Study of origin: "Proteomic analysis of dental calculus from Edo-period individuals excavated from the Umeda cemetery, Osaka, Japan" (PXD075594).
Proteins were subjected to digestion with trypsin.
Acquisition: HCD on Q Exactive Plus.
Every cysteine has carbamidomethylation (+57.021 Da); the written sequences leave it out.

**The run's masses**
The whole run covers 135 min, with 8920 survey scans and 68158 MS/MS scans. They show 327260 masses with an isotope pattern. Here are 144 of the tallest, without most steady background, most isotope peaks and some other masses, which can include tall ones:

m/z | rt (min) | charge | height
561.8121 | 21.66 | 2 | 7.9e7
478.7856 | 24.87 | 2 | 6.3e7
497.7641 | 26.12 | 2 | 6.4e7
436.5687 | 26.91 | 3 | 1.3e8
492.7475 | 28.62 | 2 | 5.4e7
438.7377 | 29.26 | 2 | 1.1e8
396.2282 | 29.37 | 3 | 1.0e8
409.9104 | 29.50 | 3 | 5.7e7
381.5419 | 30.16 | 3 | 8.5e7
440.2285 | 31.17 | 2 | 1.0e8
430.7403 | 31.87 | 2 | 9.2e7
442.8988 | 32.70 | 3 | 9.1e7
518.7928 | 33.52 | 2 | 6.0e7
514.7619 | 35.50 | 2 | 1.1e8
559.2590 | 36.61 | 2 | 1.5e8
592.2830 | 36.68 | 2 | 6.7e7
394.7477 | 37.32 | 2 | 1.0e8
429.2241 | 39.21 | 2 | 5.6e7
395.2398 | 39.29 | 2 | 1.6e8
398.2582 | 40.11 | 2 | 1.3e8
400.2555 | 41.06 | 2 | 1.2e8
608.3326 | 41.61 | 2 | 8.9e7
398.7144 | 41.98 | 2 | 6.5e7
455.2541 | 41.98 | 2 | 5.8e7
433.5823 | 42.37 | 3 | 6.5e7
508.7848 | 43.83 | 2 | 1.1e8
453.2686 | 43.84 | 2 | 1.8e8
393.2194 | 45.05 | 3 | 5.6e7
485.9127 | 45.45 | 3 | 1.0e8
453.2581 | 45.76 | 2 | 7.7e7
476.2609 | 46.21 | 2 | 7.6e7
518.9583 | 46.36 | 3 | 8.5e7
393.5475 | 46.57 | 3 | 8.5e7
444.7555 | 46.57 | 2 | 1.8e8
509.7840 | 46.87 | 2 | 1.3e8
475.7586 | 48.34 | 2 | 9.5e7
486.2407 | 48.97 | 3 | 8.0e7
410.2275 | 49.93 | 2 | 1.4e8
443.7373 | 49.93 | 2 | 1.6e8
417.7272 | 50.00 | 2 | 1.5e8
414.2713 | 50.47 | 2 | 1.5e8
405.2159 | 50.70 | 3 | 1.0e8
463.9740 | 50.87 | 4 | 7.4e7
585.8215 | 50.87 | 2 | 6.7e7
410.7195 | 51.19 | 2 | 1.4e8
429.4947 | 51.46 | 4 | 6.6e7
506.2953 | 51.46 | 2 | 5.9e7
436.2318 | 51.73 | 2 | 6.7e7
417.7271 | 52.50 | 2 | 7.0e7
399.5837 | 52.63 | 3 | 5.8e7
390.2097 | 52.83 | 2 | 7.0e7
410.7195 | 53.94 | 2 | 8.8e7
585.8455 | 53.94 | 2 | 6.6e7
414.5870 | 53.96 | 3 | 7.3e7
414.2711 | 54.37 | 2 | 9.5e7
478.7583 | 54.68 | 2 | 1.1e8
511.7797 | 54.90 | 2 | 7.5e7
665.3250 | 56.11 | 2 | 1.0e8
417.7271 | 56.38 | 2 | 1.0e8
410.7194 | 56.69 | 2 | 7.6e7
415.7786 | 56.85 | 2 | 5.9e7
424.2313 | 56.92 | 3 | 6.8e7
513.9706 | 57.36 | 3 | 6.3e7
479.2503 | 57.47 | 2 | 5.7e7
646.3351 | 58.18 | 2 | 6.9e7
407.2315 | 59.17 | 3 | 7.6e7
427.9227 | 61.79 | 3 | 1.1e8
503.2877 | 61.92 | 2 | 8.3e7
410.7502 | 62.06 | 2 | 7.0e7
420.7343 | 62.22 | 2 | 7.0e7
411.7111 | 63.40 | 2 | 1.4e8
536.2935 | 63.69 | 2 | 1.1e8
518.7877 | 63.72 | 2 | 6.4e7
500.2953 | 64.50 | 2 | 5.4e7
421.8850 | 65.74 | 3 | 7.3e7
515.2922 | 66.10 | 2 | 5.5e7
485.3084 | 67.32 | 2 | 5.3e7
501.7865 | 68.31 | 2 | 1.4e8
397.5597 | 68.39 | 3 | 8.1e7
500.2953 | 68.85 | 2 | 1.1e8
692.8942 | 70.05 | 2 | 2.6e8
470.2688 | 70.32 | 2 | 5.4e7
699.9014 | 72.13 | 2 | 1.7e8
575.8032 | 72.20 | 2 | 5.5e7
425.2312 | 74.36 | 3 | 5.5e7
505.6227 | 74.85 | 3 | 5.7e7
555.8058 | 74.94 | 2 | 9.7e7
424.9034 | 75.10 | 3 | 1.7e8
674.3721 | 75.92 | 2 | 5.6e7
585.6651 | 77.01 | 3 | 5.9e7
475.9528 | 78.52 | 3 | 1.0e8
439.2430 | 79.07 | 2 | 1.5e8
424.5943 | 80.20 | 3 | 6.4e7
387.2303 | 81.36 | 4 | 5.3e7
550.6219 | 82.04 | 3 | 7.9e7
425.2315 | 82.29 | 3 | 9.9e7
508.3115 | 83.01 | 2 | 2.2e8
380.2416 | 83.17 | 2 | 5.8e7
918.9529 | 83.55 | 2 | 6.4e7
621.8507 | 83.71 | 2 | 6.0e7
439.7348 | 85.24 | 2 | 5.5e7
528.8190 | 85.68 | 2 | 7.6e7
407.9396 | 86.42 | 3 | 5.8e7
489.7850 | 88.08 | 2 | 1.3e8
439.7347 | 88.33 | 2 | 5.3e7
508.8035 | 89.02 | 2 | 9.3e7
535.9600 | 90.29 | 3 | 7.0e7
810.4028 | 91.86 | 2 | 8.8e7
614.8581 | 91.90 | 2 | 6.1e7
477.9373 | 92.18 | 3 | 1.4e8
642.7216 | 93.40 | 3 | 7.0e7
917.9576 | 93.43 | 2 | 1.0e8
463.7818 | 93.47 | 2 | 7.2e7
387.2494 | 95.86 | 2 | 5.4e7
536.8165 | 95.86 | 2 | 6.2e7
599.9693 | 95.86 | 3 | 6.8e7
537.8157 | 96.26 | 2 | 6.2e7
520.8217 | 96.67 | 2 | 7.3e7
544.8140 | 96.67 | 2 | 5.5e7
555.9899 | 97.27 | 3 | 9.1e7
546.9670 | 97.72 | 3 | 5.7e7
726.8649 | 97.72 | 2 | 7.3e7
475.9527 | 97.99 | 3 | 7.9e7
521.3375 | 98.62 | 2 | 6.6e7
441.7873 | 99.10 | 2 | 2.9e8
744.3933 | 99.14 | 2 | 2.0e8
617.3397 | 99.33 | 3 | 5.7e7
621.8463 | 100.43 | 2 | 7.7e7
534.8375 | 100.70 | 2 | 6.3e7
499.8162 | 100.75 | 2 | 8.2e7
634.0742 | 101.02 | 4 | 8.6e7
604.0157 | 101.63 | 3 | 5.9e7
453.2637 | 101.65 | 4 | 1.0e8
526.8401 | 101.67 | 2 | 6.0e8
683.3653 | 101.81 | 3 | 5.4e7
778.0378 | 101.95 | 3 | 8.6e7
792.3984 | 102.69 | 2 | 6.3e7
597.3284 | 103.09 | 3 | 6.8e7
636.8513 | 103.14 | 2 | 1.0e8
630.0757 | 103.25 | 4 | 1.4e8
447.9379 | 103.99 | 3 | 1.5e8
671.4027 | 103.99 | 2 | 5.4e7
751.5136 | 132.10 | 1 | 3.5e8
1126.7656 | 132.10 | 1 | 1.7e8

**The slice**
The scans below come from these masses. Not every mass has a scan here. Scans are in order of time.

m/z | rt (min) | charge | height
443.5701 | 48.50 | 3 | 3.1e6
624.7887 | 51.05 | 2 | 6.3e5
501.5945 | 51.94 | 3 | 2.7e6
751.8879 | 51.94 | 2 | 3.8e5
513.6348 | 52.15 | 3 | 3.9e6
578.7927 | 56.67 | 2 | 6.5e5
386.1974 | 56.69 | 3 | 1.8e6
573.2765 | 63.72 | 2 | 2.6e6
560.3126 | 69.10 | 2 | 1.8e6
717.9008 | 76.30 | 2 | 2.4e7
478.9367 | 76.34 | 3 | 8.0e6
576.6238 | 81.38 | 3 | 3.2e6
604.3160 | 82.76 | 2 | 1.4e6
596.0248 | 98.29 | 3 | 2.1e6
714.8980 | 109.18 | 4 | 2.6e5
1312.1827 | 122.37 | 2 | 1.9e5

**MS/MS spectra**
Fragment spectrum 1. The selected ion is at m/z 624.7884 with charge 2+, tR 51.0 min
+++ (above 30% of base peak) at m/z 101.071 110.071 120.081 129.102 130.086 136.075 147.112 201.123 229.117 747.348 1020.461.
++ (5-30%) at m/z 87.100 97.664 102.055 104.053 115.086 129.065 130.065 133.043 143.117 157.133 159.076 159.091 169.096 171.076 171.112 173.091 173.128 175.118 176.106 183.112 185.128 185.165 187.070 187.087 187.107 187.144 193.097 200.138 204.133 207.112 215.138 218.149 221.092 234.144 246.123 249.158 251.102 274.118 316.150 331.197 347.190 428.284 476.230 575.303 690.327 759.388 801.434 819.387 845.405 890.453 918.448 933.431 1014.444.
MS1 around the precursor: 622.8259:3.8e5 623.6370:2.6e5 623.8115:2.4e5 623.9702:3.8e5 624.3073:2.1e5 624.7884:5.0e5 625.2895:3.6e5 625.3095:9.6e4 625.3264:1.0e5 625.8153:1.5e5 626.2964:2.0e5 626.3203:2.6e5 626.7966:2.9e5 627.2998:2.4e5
Candidates, best first:
1) VESWGDVEEAK - 99%
Matched peaks: 102.06 = immonium E, 129.10 = y1-H2O, 130.09 = y1-NH3, 147.11 = y1, 159.09 = immonium W, 200.14 = y2-H2O, 201.12 = a2, 218.15 = y2, 229.12 = b2, 316.15 = b3, 347.19 = y3, 476.23 = y4, 575.30 = y5, 690.33 = y6, 747.35 = y7, 933.43 = y8, 1020.46 = y9

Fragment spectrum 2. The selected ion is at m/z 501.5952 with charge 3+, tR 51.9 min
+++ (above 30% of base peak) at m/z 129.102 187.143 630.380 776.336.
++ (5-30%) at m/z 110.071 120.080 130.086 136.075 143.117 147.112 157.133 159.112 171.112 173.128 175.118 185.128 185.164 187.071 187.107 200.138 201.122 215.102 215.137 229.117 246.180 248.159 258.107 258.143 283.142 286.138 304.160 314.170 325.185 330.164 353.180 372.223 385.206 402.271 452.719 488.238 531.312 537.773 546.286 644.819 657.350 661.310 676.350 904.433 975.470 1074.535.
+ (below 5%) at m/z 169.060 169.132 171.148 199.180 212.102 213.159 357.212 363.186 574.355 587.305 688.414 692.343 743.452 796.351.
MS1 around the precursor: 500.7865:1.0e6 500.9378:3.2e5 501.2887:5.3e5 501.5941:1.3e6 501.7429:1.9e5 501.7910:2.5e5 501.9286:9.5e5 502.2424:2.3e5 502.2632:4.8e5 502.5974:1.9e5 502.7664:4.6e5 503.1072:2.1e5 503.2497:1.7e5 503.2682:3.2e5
Candidates, best first:
1) TLDVVAKN[Deamidated]DIEER - 99%
Matched peaks: 175.12 = y1, 187.14 = a2, 215.14 = b2, 304.16 = y2, 314.17 = int. DVV, 330.16 = b3, 385.21 = int. DVVA, 452.72 = y7 2+, 488.24 = y8 2+, 537.77 = y9 2+, 546.29 = y4, 587.31 = y10 2+, 644.82 = y11 2+, 661.31 = y5, 776.34 = y6, 904.43 = y7, 975.47 = y8, 1074.54 = y9

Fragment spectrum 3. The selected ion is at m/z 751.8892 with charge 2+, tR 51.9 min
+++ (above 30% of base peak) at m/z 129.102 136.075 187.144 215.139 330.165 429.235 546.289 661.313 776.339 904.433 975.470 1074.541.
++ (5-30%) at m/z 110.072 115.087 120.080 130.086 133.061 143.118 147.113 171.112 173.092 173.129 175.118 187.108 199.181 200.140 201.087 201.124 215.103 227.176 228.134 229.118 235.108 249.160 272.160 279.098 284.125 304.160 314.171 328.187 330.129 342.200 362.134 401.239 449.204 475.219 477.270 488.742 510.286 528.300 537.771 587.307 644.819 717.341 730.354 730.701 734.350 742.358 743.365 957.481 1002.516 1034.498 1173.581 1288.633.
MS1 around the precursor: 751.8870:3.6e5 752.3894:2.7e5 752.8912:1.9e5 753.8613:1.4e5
Same neutral mass as scan 2, at another charge and at about the same time. The peaks in common include that scan's y5, y6, y7, y8, y9, y9 2+, y10 2+ and y11 2+.
Candidates, best first:
1) TLDVVAKN[Deamidated]DIEER - 99%
Matched peaks: 143.12 = int. VA-CO, 171.11 = int. VA, 175.12 = y1, 187.11 = int. DV-CO, 187.14 = a2, 200.14 = int. AK, 201.12 = int. LD-CO, 215.10 = int. DV, 215.14 = b2, 229.12 = int. LD, 304.16 = y2, 314.17 = int. DVV, 328.19 = int. LDV, 330.17 = b3, 401.24 = a4, 429.24 = b4, 510.29 = b5-H2O, 528.30 = b5, 537.77 = y9 2+, 546.29 = y4, 587.31 = y10 2+, 644.82 = y11 2+, 661.31 = y5, 743.37 = precursor-NH3 2+, 776.34 = y6, 904.43 = y7, 957.48 = b9, 975.47 = y8, 1074.54 = y9, 1288.63 = y11

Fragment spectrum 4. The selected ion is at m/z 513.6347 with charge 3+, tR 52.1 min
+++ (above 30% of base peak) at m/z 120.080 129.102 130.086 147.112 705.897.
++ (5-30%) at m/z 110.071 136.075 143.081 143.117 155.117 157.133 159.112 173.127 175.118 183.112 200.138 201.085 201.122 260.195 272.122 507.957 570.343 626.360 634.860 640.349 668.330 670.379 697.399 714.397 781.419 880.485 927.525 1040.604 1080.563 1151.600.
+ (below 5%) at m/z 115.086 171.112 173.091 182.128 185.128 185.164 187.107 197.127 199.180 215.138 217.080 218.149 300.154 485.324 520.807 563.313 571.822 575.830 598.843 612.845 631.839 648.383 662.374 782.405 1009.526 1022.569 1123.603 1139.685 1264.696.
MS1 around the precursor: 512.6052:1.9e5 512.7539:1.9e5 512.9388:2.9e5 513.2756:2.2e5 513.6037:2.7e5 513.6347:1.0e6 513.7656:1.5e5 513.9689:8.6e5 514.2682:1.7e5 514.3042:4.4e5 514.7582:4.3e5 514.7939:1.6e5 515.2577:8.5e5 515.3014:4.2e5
Candidates, best first:
1) KAAEVLGRPVEELK - 99%
Matched peaks: 115.09 = int. AA-CO, 129.10 = y1-H2O, 130.09 = y1-NH3, 143.08 = int. AA, 143.12 = int. LG-CO, 147.11 = y1, 171.11 = int. LG, 173.09 = int. AE-CO, 182.13 = b2-H2O, 183.11 = b2-NH3, 197.13 = int. PV, 200.14 = b2, 201.09 = int. AE, 260.20 = y2, 272.12 = int. AAE, 300.15 = int. AEV, 507.96 = precursor-NH3 3+, 520.81 = y9 2+, 570.34 = y10 2+, 575.83 = b11 2+, 631.84 = b12-NH3 2+, 634.86 = y11 2+, 640.35 = b12 2+, 670.38 = y12 2+, 705.90 = y13 2+, 714.40 = y6, 927.53 = y8, 1040.60 = y9

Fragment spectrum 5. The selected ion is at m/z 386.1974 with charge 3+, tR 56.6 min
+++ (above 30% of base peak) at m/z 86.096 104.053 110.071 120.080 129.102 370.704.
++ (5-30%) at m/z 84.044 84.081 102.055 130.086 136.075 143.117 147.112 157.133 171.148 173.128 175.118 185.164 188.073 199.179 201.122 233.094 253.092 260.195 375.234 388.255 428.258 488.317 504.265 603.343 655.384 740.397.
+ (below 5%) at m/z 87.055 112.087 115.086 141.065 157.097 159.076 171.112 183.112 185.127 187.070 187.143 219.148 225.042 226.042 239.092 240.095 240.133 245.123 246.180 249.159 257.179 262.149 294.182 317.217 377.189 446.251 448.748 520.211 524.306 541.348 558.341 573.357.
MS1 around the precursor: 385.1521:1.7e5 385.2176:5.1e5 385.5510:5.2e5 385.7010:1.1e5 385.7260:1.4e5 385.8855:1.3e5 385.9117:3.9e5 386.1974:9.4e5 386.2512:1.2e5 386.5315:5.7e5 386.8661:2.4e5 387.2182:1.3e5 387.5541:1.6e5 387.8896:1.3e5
Candidates, best first:
1) MEGVHDILSR - 99%
Matched peaks: 84.04 = immonium E-H2O, 86.10 = immonium L/I, 102.06 = immonium E, 104.05 = immonium M, 110.07 = immonium H, 112.09 = immonium R-NH3, 129.10 = int. GV-CO, 157.10 = int. GV, 159.08 = int. EG-CO, 173.13 = int. LS-CO, 175.12 = y1, 183.11 = int. LS-H2O, 187.07 = int. EG, 201.12 = int. LS, 233.09 = a2, 245.12 = y2-NH3, 253.09 = int. HD, 262.15 = y2, 370.70 = y6 2+, 375.23 = y3, 448.75 = y8 2+, 488.32 = y4, 504.27 = y9-H2O 2+, 603.34 = y5, 740.40 = y6

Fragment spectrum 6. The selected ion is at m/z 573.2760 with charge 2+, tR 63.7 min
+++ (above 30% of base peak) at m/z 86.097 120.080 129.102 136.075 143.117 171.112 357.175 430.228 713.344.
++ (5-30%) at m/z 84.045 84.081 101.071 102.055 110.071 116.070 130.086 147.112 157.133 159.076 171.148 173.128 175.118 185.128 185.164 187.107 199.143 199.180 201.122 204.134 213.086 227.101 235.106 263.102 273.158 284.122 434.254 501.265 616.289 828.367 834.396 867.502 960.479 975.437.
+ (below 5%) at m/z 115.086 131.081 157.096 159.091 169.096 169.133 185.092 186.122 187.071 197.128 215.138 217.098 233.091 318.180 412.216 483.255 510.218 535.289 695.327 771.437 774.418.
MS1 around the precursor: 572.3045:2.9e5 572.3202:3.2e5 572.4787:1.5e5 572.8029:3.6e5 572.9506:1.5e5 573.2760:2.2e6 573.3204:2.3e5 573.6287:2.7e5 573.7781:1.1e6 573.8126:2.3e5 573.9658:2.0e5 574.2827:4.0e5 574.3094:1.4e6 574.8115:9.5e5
Candidates, best first:
1) GLFDPDAPEGK - 99%
Matched peaks: 84.05 = immonium E-H2O, 84.08 = immonium K-NH3, 86.10 = immonium L/I, 102.06 = immonium E, 120.08 = immonium F, 129.10 = y1-H2O, 130.09 = y1-NH3, 143.12 = a2, 147.11 = y1, 159.08 = int. DA-CO, 169.10 = int. AP, 171.11 = b2, 185.09 = int. DP-CO, 186.12 = y2-H2O, 187.07 = int. DA, 187.11 = y2-NH3, 204.13 = y2, 213.09 = int. DP, 227.10 = int. PE, 235.11 = int. FD-CO, 263.10 = int. FD, 284.12 = int. PDA, 318.18 = b3, 357.18 = y7 2+, 412.22 = y4-H2O, 430.23 = y4, 483.26 = y5-H2O, 501.27 = y5, 510.22 = int. PDAPE, 616.29 = y6, 695.33 = y7-H2O, 713.34 = y7, 828.37 = y8, 975.44 = y9

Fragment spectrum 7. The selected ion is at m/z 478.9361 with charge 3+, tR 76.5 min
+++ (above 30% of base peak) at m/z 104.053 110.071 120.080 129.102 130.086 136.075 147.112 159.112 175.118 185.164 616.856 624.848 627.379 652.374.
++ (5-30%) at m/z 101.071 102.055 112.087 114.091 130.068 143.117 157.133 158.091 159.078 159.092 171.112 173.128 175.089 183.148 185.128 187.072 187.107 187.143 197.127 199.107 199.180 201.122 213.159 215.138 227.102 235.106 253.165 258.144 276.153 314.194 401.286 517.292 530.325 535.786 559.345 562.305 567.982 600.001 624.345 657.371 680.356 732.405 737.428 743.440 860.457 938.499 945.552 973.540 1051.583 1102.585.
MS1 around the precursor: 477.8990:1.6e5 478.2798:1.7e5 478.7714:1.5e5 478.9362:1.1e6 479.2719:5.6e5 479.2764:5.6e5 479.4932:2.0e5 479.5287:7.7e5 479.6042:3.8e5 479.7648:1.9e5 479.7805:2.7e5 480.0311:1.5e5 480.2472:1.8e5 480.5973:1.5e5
Candidates, best first:
1) SVAERIVYGALEK - 99%
Matched peaks: 102.06 = immonium E, 112.09 = immonium R-NH3, 129.10 = y1-H2O, 130.07 = y2-NH3 2+, 130.09 = y1-NH3, 136.08 = immonium Y, 147.11 = y1, 159.11 = a2, 187.11 = b2, 258.14 = b3, 276.15 = y2, 517.29 = y5, 624.85 = y11 2+, 680.36 = y6, 737.43 = b7-H2O

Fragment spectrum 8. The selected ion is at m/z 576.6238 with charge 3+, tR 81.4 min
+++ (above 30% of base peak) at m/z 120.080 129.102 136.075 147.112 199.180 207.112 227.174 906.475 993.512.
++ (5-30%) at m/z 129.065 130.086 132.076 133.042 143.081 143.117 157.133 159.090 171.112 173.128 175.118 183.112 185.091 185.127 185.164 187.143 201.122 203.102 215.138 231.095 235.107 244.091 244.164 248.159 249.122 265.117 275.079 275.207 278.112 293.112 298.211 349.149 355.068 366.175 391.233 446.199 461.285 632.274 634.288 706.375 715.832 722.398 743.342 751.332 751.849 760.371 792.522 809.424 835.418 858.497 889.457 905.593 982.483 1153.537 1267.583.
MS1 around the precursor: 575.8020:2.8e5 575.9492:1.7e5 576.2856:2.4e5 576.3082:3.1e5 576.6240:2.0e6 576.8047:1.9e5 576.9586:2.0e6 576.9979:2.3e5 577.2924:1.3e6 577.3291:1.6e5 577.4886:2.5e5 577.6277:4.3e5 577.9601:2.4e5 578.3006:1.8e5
Candidates, best first:
1) LLAYNCSPSFNWKK - 99%
Matched peaks: 120.08 = immonium F, 129.10 = y1-H2O, 130.09 = y1-NH3, 133.04 = immonium C(cam), 136.08 = immonium Y, 147.11 = y1, 157.13 = int. LA-CO, 159.09 = immonium W, 185.09 = int. SP, 185.13 = int. LA, 199.18 = a2, 207.11 = int. AY-CO, 227.17 = b2, 235.11 = int. AY, 275.08 = int. NC, 275.21 = y2, 278.11 = int. YN, 298.21 = b3, 349.15 = int. AYN, 446.20 = int. PSFN, 461.29 = y3, 634.29 = y10 2+, 715.83 = y11 2+, 722.40 = y5, 760.37 = int. PSFNWK, 809.42 = y6, 889.46 = y7-NH3, 906.48 = y7, 993.51 = y8, 1153.54 = b10, 1267.58 = b11

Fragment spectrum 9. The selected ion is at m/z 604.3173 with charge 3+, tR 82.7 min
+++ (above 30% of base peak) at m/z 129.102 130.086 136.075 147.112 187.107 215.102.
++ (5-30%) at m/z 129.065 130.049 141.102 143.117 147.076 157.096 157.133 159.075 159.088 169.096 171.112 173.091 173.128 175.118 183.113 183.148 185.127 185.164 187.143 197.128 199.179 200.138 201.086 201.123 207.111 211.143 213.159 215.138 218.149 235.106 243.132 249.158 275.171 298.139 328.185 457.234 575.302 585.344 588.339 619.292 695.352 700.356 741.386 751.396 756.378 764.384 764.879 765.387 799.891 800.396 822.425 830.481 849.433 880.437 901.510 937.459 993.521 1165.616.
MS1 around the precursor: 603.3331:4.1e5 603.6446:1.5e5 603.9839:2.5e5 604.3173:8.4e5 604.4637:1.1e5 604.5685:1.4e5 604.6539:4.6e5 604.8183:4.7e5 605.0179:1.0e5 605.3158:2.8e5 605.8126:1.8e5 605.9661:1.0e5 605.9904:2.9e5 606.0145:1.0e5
Candidates, best first:
1) LPAEAYTYAIDREVAK via the M+1 peak - 99%
Matched peaks: 129.10 = y1-H2O, 130.09 = y1-NH3, 136.08 = immonium Y, 147.11 = y1, 183.15 = a2, 200.14 = y2-H2O, 201.12 = y2-NH3, 211.14 = b2, 218.15 = y2, 298.14 = int. PAE, 585.34 = y5-NH3, 700.36 = y12 2+, 756.38 = y13-NH3 2+, 764.88 = y13 2+, 765.39 = y13 2+ isotope, 800.40 = y14 2+, 830.48 = y7, 901.51 = y8, 1165.62 = y10

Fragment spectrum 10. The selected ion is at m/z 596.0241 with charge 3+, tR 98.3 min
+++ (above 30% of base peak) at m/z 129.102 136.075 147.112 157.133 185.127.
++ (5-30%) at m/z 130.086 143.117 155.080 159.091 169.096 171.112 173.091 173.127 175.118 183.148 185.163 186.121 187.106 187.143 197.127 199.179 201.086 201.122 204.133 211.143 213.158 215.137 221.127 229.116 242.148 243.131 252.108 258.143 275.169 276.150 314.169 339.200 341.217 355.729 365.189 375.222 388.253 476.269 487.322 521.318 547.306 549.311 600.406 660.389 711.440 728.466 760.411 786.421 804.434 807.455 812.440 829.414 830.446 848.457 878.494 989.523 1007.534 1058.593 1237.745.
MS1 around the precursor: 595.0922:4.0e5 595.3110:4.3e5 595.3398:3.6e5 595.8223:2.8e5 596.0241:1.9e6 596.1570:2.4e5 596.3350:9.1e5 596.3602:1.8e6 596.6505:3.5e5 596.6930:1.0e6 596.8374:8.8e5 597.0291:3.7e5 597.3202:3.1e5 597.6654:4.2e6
Candidates, best first:
1) ALLNHPTTPIQIVIAGK - 99%
Matched peaks: 129.10 = y1-H2O, 130.09 = y1-NH3, 147.11 = y1, 157.13 = a2, 183.15 = int. PI-CO, 185.13 = b2, 185.16 = int. IV-CO, 186.12 = y2-H2O, 187.11 = y2-NH3, 204.13 = y2, 211.14 = int. PI, 213.16 = int. IV, 242.15 = int. IQ, 252.11 = int. NH, 258.14 = y3-NH3, 275.17 = y3, 339.20 = int. PIQ, 341.22 = int. LLN, 365.19 = int. LNH, 388.25 = y4, 487.32 = y5, 521.32 = a5, 549.31 = b5, 600.41 = y6, 711.44 = y7-NH3, 728.47 = y7, 830.45 = b8-H2O, 848.46 = b8, 1058.59 = b10, 1237.75 = y12

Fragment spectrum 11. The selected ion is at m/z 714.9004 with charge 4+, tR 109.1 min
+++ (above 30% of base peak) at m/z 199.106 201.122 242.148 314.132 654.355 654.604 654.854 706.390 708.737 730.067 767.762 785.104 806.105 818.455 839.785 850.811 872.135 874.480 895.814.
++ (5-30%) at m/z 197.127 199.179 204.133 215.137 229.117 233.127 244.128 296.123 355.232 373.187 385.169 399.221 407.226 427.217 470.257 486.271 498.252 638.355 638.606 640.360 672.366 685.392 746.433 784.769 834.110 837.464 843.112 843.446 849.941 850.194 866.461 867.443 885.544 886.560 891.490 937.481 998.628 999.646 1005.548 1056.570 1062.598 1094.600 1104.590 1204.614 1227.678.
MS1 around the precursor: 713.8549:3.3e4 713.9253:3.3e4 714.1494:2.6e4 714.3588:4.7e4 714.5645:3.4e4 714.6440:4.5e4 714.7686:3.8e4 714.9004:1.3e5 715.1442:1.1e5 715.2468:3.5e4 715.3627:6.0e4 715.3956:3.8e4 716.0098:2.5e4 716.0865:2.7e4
Candidates, best first:
1) AVAPTDIAQAVAGIRGLGIRGAGVSM[Oxidation]PYK via the M+1 peak - 75%
Matched peaks: 242.15 = b3, 244.13 = int. GVS, 296.12 = int. PTD-H2O, 314.13 = int. PTD, 385.17 = int. APTD, 407.23 = y3, 427.22 = int. PTDI, 498.25 = int. PTDIA, 654.36 = y26 4+, 654.60 = y26 4+ isotope, 654.85 = y26 4+ 2nd isotope, 706.39 = y21 3+, 730.07 = y22 3+, 767.76 = y23 3+, 806.11 = y24 3+, 839.79 = y25 3+, 867.44 = b9, 872.14 = y26 3+, 874.48 = y17 2+, 895.81 = y27 3+, 1062.60 = y22-CH4SO 2+, 1094.60 = y22 2+

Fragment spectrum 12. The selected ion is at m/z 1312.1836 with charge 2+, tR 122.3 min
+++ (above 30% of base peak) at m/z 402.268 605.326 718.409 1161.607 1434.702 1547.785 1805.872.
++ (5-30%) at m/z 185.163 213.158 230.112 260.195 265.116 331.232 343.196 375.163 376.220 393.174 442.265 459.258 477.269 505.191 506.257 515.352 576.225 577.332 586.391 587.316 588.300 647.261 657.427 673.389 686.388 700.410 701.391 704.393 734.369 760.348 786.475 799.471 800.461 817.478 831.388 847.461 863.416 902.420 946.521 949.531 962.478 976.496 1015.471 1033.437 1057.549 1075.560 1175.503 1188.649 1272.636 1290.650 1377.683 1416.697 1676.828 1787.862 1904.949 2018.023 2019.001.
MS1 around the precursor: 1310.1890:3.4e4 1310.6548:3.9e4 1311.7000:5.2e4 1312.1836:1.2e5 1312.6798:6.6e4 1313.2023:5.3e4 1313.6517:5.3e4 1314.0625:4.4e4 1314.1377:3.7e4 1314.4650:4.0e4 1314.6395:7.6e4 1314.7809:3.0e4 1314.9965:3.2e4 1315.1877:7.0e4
Candidates, best first:
1) IVYTQLVEEIGSEPDYEAAIAALK via the M+1 peak - 99%
Matched peaks: 185.16 = a2, 213.16 = b2, 230.11 = int. TQ, 260.20 = y2, 265.12 = int. YT, 331.23 = y3, 343.20 = int. TQL, 375.16 = int. YTQ-H2O, 376.22 = b3, 393.17 = int. YTQ, 402.27 = y4, 442.27 = int. TQLV, 459.26 = b4-H2O, 477.27 = b4, 505.19 = int. EPDY, 506.26 = int. YTQL, 515.35 = y5, 576.23 = int. PDYEA, 577.33 = a5, 586.39 = y6, 587.32 = b5-H2O, 588.30 = b5-NH3, 605.33 = b5, 647.26 = int. PDYEAA, 657.43 = y7, 718.41 = b6, 786.48 = y8, 799.47 = b7-H2O, 817.48 = b7, 946.52 = b8, 949.53 = y9, 1057.55 = b9-H2O, 1075.56 = b9, 1161.61 = y11, 1188.65 = b10, 1272.64 = y12-H2O, 1290.65 = y12, 1377.68 = y13, 1416.70 = y14-H2O, 1434.70 = y14, 1547.79 = y15, 1676.83 = y16, 1787.86 = y17-H2O, 1805.87 = y17, 1904.95 = y18, 2018.02 = y19

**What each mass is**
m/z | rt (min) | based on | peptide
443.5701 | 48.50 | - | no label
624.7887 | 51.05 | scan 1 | VESWGDVEEAK
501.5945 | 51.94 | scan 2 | TLDVVAKN[Deamidated]DIEER
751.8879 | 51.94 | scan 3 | TLDVVAKN[Deamidated]DIEER
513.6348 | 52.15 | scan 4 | KAAEVLGRPVEELK
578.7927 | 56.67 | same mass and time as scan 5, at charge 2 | MEGVHDILSR
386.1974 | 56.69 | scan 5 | MEGVHDILSR
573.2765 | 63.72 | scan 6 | GLFDPDAPEGK
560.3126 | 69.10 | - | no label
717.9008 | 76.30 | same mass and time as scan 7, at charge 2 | SVAERIVYGALEK
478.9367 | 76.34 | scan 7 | SVAERIVYGALEK
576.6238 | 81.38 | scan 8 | LLAYNCSPSFNWKK
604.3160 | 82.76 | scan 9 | LPAEAYTYAIDREVAK via the M+1 peak
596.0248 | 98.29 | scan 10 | ALLNHPTTPIQIVIAGK
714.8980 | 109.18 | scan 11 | AVAPTDIAQAVAGIRGLGIRGAGVSM[Oxidation]PYK via the M+1 peak (uncertain)
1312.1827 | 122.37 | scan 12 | IVYTQLVEEIGSEPDYEAAIAALK via the M+1 peak